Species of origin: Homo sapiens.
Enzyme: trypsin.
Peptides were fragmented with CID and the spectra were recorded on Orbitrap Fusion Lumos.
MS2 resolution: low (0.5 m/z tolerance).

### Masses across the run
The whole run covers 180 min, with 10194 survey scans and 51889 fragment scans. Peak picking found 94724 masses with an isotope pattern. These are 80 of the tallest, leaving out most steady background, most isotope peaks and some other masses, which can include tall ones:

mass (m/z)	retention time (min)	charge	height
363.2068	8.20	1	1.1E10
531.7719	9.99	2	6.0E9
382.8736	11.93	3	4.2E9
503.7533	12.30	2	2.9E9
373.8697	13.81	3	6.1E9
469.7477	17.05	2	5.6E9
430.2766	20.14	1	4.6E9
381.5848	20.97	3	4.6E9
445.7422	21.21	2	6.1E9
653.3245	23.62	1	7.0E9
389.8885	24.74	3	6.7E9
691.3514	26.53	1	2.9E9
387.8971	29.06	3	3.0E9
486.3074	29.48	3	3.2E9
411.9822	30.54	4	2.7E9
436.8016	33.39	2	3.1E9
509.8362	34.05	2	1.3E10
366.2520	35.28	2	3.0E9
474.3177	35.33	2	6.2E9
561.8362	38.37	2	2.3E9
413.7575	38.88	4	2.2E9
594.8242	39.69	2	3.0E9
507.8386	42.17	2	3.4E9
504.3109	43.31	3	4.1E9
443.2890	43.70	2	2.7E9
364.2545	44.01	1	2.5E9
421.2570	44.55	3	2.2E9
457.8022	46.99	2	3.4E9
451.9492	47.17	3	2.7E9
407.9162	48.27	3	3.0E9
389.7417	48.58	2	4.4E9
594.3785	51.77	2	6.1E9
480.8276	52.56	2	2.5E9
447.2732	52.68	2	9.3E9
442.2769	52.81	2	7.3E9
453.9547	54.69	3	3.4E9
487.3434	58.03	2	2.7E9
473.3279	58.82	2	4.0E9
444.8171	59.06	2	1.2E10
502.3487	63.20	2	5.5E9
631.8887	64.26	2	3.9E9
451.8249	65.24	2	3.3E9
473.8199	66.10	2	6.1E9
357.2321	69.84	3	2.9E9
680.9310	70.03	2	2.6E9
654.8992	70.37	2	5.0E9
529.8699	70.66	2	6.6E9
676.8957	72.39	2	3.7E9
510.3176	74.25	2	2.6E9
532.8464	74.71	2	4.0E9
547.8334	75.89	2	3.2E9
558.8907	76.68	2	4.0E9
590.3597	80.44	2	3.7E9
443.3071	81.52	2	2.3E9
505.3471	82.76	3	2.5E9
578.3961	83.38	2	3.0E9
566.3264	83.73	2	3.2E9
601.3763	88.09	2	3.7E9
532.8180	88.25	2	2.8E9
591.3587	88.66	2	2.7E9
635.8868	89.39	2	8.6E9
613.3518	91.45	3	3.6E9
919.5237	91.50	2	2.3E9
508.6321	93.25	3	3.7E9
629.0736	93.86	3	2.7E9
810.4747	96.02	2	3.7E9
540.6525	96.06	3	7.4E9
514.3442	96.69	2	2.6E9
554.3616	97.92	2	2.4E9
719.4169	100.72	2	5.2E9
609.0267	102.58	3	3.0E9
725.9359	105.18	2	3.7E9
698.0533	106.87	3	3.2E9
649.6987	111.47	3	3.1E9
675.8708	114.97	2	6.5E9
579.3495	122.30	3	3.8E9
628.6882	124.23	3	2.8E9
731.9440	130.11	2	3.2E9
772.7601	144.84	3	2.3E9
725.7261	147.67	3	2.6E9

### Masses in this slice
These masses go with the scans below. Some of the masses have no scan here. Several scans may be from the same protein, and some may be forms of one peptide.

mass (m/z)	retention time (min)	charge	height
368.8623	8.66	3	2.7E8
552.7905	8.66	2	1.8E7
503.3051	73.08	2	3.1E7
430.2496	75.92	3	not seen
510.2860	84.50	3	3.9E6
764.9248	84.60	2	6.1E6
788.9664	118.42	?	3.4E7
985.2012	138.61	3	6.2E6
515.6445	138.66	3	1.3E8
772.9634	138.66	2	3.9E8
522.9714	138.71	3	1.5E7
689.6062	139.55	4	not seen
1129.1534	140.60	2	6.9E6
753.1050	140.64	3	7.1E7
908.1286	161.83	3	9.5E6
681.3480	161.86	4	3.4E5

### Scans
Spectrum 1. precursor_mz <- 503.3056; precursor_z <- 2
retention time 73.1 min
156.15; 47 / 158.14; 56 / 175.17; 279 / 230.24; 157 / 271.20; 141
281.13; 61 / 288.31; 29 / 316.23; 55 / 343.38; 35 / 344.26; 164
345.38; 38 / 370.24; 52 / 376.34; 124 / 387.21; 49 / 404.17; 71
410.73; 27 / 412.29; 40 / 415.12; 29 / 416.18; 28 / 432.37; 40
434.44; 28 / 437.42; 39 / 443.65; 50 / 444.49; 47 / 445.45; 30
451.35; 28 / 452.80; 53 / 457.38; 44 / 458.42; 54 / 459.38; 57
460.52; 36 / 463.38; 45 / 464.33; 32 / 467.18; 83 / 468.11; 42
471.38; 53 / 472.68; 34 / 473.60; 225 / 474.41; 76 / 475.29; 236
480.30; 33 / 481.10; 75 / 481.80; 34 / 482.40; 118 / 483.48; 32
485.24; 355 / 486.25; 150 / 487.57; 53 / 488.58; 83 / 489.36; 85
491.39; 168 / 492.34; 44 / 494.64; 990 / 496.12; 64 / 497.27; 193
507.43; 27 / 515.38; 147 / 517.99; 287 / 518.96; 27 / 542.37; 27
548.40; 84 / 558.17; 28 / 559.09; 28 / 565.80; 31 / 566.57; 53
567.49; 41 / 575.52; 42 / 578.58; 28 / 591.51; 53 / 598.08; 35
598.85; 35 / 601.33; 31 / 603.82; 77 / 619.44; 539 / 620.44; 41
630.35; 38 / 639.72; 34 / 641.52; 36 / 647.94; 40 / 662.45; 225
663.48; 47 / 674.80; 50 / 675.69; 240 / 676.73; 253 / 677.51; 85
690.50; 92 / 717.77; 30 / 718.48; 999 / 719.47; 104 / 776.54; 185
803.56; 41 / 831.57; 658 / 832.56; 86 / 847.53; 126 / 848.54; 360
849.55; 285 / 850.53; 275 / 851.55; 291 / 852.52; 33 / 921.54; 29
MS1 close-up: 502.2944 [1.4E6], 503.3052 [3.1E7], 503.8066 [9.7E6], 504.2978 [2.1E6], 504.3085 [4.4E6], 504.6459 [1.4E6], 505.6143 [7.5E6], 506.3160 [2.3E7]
Peak annotations:
y1 +R: 175.17
y2 +L: 288.31
y4 +AV: 458.42
y5 +G: 515.38
y6 +F: 662.45
b1 +(tmt)-N: 344.26
b2 +F: 491.39
b3 +G: 548.40
b4 +A: 619.44
b5 +V: 718.48
b6 +L: 831.57
y1-NH3: 158.14
y2-NH3: 271.20
b4-H2O: 601.33
a1: 316.23
a2: 463.38
a5: 690.50
p-H2O++: 494.64
b2 13C: 492.34
b4 13C: 620.44
y6 13C: 663.48
b5 13C: 719.47
b6 13C: 832.56
Potential peptides:
- (tmt)-NFGAVLR (confident)

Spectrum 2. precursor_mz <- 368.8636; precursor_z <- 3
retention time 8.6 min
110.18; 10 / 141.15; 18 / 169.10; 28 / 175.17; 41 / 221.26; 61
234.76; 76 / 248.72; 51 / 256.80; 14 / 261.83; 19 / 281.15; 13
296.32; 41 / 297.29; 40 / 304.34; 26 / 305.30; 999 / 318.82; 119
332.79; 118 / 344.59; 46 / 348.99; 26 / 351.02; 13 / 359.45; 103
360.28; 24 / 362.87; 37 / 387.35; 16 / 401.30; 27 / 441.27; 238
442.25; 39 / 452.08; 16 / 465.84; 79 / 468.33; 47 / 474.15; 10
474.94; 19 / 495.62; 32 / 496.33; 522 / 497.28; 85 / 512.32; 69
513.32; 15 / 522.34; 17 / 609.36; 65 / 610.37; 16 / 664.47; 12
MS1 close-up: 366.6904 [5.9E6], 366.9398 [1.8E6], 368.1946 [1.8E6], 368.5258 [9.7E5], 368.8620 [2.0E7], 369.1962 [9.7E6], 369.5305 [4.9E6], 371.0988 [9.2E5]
Peak annotations:
y1 +R: 175.17
y2 +E: 304.34
y3 +H: 441.27
y3++: 221.26
y4 +A: 512.32
y5 +P: 609.36
y5++: 305.30
b1 +(tmt)-E: 359.45
b2 +H: 496.33
b4++ +PA: 332.79
b5++ +H: 401.30
b6++ +E: 465.84
y5-H2O++: 296.32
a2: 468.33
b1 13C: 360.28
y3 13C: 442.25
b2 13C: 497.28
y4 13C: 513.32
y5 13C: 610.37
Potential peptides:
- (tmt)-EHPAHER (confident)

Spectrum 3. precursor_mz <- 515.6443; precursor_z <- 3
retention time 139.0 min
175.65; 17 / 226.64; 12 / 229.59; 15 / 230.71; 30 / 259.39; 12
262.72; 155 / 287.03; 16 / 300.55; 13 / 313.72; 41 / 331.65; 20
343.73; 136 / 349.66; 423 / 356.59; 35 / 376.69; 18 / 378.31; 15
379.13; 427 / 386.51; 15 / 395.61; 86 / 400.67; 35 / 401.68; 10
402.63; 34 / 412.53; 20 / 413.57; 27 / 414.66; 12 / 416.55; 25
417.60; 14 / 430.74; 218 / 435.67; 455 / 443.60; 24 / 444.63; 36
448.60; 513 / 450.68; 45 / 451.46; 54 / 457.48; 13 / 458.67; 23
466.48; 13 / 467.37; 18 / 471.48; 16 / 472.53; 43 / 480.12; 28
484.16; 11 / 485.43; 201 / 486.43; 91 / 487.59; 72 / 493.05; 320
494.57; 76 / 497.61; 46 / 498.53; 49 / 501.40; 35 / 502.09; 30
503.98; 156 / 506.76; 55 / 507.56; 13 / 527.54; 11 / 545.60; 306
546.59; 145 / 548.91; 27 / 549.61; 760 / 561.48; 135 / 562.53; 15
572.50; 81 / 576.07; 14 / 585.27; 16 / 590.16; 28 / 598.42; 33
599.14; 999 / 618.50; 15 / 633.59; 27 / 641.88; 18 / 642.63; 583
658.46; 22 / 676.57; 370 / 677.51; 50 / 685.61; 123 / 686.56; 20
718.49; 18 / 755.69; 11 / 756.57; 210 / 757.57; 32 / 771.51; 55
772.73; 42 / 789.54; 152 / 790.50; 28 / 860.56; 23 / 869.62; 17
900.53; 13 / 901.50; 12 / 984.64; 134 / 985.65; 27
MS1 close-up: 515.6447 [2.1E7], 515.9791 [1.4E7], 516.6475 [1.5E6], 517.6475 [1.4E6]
Peak annotations:
y5: 561.48
y6 +D: 676.57
y7 +L: 789.54
y7++: 395.61
y8 +A: 860.56
y8++: 430.74
b3 +(tmt)-TLQ: 572.50
b4 +L: 685.61
b5 +A: 756.57
b5++: 379.13
b6++ +L: 435.67
b7 +D: 984.64
b7++: 493.05
b8++ +L: 549.61
b9++ +V: 599.14
b10++ +S: 642.63
y6-H2O: 658.46
y5 13C: 562.53
y6 13C: 677.51
b4 13C: 686.56
b5 13C: 757.57
y7 13C: 790.50
b7 13C: 985.65
Potential peptides:
- (tmt)-TLQLALDLVSSR (confident)

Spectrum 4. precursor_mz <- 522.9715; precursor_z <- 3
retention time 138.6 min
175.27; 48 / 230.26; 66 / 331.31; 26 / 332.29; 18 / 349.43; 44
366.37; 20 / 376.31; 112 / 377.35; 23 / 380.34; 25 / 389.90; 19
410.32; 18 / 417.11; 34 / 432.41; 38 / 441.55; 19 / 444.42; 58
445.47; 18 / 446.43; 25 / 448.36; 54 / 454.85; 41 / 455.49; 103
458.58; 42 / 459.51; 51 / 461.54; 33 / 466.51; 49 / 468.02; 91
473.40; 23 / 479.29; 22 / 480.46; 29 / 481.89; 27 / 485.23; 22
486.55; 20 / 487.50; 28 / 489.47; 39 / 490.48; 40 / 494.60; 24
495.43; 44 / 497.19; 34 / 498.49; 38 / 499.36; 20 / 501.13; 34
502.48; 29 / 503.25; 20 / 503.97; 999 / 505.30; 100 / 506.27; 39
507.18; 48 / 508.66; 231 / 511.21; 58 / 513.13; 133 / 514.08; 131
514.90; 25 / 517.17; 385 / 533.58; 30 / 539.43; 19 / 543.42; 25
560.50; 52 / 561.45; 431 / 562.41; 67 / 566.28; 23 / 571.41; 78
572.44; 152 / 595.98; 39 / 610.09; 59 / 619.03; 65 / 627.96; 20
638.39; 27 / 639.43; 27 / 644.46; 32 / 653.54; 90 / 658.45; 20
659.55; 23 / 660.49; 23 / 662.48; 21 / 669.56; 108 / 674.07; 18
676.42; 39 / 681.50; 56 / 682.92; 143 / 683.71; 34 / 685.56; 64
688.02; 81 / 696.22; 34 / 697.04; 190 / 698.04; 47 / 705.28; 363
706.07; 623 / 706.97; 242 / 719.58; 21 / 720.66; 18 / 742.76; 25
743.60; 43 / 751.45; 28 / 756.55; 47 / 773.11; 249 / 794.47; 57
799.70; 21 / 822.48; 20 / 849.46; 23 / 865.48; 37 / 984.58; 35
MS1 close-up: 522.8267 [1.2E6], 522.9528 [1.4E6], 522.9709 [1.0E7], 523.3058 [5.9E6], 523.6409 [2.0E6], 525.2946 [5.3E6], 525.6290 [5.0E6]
Relative to scan 3, this peptide measures about 21.98 Da heavier. The peaks in common include that scan's b3, b4, b5 and y5. Shifted by that mass, divided by the ion's charge: that scan's b7++ to 503.97, b10++ to 653.54.
Peak annotations:
y4: 448.36
y5 +L: 561.45
b2 +(tmt)-TL: 444.42
b3 +Q: 572.44
b4 +L: 685.56
b5 +A: 756.55
b7++ +LD(na): 503.97
b10++ +LVS: 653.54
b11++ +S: 697.04
b11-H2O++: 688.02
p-H2O+++: 517.17
b2 13C: 445.47
Potential peptides:
- (tmt)-TLQLALDLVSSR, carrying a sodium ion in place of a proton (+21.982 Da) at an undetermined site (probable)

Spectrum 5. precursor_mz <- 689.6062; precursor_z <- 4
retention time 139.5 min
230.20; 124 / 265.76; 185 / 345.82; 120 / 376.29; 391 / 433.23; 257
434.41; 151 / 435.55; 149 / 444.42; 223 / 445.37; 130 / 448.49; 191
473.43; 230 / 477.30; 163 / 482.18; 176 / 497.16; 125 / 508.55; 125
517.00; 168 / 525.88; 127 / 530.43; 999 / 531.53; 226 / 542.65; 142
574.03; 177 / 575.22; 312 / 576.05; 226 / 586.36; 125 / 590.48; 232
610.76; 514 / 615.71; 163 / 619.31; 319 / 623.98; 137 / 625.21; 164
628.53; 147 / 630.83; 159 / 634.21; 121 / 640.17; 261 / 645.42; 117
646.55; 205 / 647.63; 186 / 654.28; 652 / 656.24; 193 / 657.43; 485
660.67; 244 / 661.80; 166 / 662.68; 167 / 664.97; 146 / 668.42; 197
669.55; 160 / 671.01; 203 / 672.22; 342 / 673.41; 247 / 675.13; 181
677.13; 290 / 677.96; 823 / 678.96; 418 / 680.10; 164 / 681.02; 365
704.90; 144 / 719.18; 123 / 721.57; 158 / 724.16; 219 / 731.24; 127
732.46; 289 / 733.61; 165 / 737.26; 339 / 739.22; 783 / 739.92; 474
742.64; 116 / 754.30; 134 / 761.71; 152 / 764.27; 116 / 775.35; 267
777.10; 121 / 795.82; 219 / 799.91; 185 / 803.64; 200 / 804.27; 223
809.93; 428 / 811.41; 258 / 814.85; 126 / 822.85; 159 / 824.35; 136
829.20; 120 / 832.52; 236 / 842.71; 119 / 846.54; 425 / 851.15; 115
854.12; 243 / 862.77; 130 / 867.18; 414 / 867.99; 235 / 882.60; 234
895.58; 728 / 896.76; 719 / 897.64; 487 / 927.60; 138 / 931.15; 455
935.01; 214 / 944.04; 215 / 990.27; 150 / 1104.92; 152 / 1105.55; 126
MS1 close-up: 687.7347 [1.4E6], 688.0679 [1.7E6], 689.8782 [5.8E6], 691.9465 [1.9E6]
Peak annotations:
y1 +K(tmt): 376.29
y2 +G: 433.23
y3 +P: 530.43
y10++: 625.21
y11++ +A: 660.67
y15++: 882.60
y16++ +P: 931.15
b4: 732.46
b5 +Y: 895.58
b10++: 719.18
b16++: 990.27
a2: 444.42
y3 13C: 531.53
b4 13C: 733.61
Potential peptides:
- (tmt)-ELLFYPPSMEAVVSGESC(cam)PGK(tmt) (confident)

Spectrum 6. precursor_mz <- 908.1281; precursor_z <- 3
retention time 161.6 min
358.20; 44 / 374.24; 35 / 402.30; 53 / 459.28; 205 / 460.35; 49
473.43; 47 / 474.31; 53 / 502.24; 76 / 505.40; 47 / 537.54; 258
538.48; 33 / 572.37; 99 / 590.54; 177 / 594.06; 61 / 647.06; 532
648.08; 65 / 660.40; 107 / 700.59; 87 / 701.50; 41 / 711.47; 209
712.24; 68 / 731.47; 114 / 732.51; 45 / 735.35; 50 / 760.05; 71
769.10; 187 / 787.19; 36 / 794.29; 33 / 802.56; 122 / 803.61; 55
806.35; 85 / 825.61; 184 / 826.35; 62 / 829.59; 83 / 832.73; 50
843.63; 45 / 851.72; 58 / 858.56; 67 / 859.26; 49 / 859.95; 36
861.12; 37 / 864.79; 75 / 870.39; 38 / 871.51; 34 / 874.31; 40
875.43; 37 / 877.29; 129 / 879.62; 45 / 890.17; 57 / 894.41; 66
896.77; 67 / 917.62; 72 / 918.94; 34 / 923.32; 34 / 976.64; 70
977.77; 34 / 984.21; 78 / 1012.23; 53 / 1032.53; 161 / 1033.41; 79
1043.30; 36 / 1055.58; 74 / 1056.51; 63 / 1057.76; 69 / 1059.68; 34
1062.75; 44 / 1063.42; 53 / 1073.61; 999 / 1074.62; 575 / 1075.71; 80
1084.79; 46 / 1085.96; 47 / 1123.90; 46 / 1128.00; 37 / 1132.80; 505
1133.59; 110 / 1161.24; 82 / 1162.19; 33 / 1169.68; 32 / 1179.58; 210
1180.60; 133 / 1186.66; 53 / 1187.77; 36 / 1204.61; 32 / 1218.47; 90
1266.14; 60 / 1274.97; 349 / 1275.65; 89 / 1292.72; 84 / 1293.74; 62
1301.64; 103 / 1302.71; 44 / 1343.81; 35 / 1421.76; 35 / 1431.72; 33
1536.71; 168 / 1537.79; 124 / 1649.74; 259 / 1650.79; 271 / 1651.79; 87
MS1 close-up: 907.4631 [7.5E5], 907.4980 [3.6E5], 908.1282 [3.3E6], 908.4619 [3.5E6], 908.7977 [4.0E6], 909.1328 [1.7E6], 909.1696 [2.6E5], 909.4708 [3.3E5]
Peak annotations:
y3 +NLR: 402.30
y4 +G: 459.28
y5 +I: 572.37
y6 +Q: 700.59
y7 +E: 829.59
y8 +F: 976.64
y9 +P: 1073.61
y9++: 537.54
y10 +L: 1186.66
y10++: 594.06
y11 +D: 1301.64
b2 +(tmt)-ML: 474.31
b3 +W: 660.40
b4 +A: 731.47
b5 +A: 802.56
b6 +D: 917.62
b7 +D: 1032.53
b8 +F: 1179.58
b8++: 590.54
b9 +L: 1292.72
b9++: 647.06
b10 +E: 1421.76
b10++: 711.47
b11 +D: 1536.71
b11++: 769.10
b12 +L: 1649.74
b12++: 825.61
b17++: 1132.80
b18++ +G: 1161.24
b19++ +N: 1218.47
b20++ +L: 1274.97
y9-H2O: 1055.58
y10-NH3: 1169.68
b9-NH3: 1275.65
y4 13C: 460.35
y6 13C: 701.50
b4 13C: 732.51
b5 13C: 803.61
y8 13C: 977.77
b7 13C: 1033.41
y9 13C: 1074.62
b8 13C: 1180.60
y10 13C: 1187.77
b9 13C: 1293.74
y11 13C: 1302.71
b11 13C: 1537.79
b12 13C: 1650.79
Potential peptides:
- (tmt)-MLWAADDFLEDLPFEQIGNLR (confident)

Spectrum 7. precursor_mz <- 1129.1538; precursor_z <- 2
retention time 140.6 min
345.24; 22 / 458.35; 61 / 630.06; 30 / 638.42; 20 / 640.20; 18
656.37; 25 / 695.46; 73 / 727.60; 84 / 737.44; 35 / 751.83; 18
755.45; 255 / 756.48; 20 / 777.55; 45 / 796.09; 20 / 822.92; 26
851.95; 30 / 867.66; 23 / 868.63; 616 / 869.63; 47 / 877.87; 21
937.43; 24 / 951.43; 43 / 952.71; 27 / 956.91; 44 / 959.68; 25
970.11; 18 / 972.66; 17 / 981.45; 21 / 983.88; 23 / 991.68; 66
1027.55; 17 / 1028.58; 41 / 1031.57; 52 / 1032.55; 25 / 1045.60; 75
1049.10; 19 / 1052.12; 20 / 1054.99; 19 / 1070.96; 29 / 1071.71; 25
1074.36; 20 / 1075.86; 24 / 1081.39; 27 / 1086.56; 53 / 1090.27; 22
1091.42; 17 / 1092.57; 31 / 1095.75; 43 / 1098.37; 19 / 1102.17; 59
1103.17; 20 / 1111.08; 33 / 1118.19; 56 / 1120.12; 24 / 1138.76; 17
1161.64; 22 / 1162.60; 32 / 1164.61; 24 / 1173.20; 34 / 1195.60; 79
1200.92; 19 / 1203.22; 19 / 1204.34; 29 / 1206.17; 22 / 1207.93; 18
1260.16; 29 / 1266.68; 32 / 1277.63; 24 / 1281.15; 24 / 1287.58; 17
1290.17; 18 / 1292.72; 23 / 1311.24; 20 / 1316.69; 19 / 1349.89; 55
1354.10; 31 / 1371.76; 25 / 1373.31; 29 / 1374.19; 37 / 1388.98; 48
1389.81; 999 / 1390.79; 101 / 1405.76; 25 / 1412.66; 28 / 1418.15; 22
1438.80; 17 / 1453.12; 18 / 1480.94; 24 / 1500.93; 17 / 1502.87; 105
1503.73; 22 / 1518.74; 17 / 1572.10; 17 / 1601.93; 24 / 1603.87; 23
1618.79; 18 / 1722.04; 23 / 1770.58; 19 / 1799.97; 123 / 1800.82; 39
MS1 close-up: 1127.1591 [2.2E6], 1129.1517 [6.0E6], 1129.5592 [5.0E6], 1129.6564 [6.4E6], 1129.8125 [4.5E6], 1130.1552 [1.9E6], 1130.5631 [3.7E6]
Peak annotations:
y5: 777.55
y7 +TI: 991.68
y9 +GF: 1195.60
y10 +P: 1292.72
y11 +P: 1389.81
y11++: 695.46
y12 +L: 1502.87
y13 +V: 1601.93
y15 +PT: 1799.97
b1 +(tmt)-D: 345.24
b2 +L: 458.35
b4 +PT: 656.37
b5 +V: 755.45
b6 +L: 868.63
b10: 1266.68
b12 +TI: 1480.94
b15 +GAI: 1722.04
y11-H2O: 1371.76
b5-H2O: 737.44
b11-H2O: 1349.89
a5: 727.60
b5 13C: 756.48
b6 13C: 869.63
y11 13C: 1390.79
y12 13C: 1503.73
y15 13C: 1800.82
Potential peptides:
- (tmt)-DLPTVLPPGFTIGAIC(cam)K(tmt) (confident)

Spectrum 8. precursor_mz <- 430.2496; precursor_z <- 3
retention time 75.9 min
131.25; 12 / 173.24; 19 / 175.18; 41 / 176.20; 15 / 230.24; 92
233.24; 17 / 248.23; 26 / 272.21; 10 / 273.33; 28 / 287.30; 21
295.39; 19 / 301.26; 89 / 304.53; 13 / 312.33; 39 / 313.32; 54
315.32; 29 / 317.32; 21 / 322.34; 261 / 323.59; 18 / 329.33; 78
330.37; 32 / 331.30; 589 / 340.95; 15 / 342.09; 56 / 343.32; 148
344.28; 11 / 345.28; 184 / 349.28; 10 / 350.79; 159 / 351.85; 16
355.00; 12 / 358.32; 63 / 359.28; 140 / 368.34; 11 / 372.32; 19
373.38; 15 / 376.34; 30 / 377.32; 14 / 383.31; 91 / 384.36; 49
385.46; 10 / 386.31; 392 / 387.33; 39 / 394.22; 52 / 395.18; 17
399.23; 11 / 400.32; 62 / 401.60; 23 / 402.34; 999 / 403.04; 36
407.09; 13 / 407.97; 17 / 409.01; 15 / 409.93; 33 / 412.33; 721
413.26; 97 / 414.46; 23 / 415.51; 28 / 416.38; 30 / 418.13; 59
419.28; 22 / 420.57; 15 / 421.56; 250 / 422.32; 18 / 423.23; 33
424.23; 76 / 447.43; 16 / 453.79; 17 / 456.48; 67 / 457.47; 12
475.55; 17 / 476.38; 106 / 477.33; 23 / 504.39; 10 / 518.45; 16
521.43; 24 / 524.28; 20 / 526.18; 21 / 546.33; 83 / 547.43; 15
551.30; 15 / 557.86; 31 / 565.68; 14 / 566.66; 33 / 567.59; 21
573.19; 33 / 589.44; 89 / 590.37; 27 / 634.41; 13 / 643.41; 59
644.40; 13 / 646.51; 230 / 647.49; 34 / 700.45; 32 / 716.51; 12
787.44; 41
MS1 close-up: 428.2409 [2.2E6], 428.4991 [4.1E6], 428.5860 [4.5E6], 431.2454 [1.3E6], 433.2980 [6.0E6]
Peak annotations:
y1 +R: 175.18
y2 +H: 312.33
y3 +A: 383.31
y4 +Y: 546.33
y5 +P: 643.41
y5++: 322.34
y6 +G: 700.45
y6++: 350.79
b1 +(tmt)-V: 329.33
b2 +F: 476.38
b3 +L: 589.44
b4 +G: 646.51
b8++: 557.86
a1: 301.26
b2 13C: 477.33
y4 13C: 547.43
b3 13C: 590.37
y5 13C: 644.40
b4 13C: 647.49
Potential peptides:
- (tmt)-VFLGPYAHR (confident)

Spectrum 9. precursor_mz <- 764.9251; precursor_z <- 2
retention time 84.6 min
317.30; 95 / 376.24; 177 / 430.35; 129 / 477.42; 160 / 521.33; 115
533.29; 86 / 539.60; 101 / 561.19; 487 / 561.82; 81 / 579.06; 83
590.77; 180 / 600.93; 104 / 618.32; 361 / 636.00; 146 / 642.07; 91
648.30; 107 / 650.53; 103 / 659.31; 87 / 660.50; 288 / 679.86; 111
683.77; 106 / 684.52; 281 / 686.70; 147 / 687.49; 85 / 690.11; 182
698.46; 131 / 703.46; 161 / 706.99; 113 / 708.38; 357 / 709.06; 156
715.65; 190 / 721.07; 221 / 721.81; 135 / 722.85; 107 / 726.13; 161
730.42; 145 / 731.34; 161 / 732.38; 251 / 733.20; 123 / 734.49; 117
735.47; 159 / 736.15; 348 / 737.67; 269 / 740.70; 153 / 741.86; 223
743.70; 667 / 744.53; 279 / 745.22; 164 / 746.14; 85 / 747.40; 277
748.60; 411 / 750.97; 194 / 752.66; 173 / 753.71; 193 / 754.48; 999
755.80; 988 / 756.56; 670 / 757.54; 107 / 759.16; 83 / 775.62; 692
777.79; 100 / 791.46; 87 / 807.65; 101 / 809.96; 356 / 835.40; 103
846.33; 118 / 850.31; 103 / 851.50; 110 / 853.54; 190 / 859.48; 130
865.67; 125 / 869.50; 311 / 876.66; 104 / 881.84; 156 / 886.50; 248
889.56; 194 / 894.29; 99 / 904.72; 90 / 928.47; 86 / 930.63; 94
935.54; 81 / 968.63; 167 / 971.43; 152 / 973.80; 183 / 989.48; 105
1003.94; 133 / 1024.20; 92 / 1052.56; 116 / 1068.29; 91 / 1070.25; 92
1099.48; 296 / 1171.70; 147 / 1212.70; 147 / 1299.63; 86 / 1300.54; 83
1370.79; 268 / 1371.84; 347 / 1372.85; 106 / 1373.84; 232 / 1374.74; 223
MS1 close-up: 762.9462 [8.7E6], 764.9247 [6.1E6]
Peak annotations:
y1 +K(tmt): 376.24
y2 +T: 477.42
y4 +NY: 754.48
y5 +D: 869.50
y6 +V: 968.63
y7 +M: 1099.48
y8 +L: 1212.70
b1 +(tmt)-S: 317.30
b2 +L: 430.35
b3 +M: 561.19
b4 +V: 660.50
b5 +D: 775.62
b6 +N: 889.56
b7 +Y: 1052.56
a3: 533.29
p-H2O++: 755.80
Potential peptides:
- (tmt)-SLMVDNYTK(tmt) (confident)

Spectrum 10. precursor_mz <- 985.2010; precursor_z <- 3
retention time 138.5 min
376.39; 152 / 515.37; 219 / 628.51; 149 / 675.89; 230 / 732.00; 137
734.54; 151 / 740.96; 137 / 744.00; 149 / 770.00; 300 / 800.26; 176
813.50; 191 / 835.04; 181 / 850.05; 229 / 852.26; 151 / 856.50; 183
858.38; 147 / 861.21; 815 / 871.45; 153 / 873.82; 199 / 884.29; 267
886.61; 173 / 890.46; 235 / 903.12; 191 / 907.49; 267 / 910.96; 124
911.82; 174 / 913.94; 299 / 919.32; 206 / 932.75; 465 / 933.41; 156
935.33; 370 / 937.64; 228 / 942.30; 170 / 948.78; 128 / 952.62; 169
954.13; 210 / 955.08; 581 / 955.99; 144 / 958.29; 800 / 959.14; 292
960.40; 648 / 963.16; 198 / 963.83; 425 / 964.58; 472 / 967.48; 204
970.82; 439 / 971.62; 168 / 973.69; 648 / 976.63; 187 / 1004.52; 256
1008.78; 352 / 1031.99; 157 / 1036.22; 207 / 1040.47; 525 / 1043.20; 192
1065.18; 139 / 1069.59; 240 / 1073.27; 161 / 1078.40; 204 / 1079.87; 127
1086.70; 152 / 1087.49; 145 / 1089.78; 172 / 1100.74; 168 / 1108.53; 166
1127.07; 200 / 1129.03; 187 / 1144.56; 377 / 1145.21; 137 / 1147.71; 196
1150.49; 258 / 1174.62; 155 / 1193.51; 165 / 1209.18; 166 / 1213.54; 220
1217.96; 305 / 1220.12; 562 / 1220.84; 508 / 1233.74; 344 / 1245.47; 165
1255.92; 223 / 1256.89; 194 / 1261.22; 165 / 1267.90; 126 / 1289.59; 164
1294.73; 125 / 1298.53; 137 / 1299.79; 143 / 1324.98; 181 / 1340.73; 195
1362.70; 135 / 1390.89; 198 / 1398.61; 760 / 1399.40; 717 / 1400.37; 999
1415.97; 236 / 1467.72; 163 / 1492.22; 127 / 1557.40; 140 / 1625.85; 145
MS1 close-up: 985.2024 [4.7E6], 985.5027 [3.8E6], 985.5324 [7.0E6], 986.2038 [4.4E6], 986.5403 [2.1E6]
Peak annotations:
y1 +K(tmt): 376.39
y10: 1467.72
y10++: 734.54
y11++ +A: 770.00
y15++: 1127.07
y16++ +W: 1220.12
b5: 800.26
b8 +K(tmt)EE: 1415.97
b9++ +A: 744.00
b11++ +PD: 850.05
b13++ +IL: 963.16
b14++ +C(cam): 1043.20
b18++: 1289.59
b3 or y6++: 515.37
y3 or y8++: 628.51
Potential peptides:
- (tmt)-GLDWVK(tmt)EEAPDILC(cam)LQETK(tmt) + a sodium ion in place of a proton (+21.982 Da) (site open) (unlikely)

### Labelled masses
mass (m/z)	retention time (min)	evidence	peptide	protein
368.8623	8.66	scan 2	(tmt)-EHPAHER	COPB1
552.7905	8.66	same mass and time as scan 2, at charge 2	(tmt)-EHPAHER	COPB1
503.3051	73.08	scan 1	(tmt)-NFGAVLR	MRM1
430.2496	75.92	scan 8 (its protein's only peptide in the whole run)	(tmt)-VFLGPYAHR	SEMA3A (rests on one peptide)
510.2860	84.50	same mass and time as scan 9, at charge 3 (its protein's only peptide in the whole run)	(tmt)-SLMVDNYTK(tmt)	MAP4 (rests on one peptide)
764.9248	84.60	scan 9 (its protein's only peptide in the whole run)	(tmt)-SLMVDNYTK(tmt)	MAP4 (rests on one peptide)
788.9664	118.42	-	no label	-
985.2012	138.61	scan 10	(tmt)-GLDWVK(tmt)EEAPDILC(cam)LQETK(tmt), carrying a sodium ion in place of a proton (+21.982 Da) at an undetermined site (only a guess)	APEX1, if the peptide is right
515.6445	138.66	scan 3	(tmt)-TLQLALDLVSSR	COPB1
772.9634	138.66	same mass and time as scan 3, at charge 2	(tmt)-TLQLALDLVSSR	COPB1
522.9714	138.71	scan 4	(tmt)-TLQLALDLVSSR plus a sodium ion in place of a proton (+21.982 Da), site not determined	COPB1
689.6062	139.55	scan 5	(tmt)-ELLFYPPSMEAVVSGESC(cam)PGK(tmt)	NOMO1 (or a close relative)
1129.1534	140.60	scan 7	(tmt)-DLPTVLPPGFTIGAIC(cam)K(tmt)	HMBS
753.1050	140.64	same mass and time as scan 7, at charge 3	(tmt)-DLPTVLPPGFTIGAIC(cam)K(tmt)	HMBS
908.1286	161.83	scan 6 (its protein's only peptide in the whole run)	(tmt)-MLWAADDFLEDLPFEQIGNLR	IFI44 (rests on one peptide)
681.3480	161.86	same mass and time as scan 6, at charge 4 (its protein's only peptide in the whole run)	(tmt)-MLWAADDFLEDLPFEQIGNLR	IFI44 (rests on one peptide)

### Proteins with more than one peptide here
- Scans 2, 3 and 4: 2 peptides of Coatomer subunit beta (COPB1, P53618). These scans cover residues 310-316 and 340-351 of its 953 residues.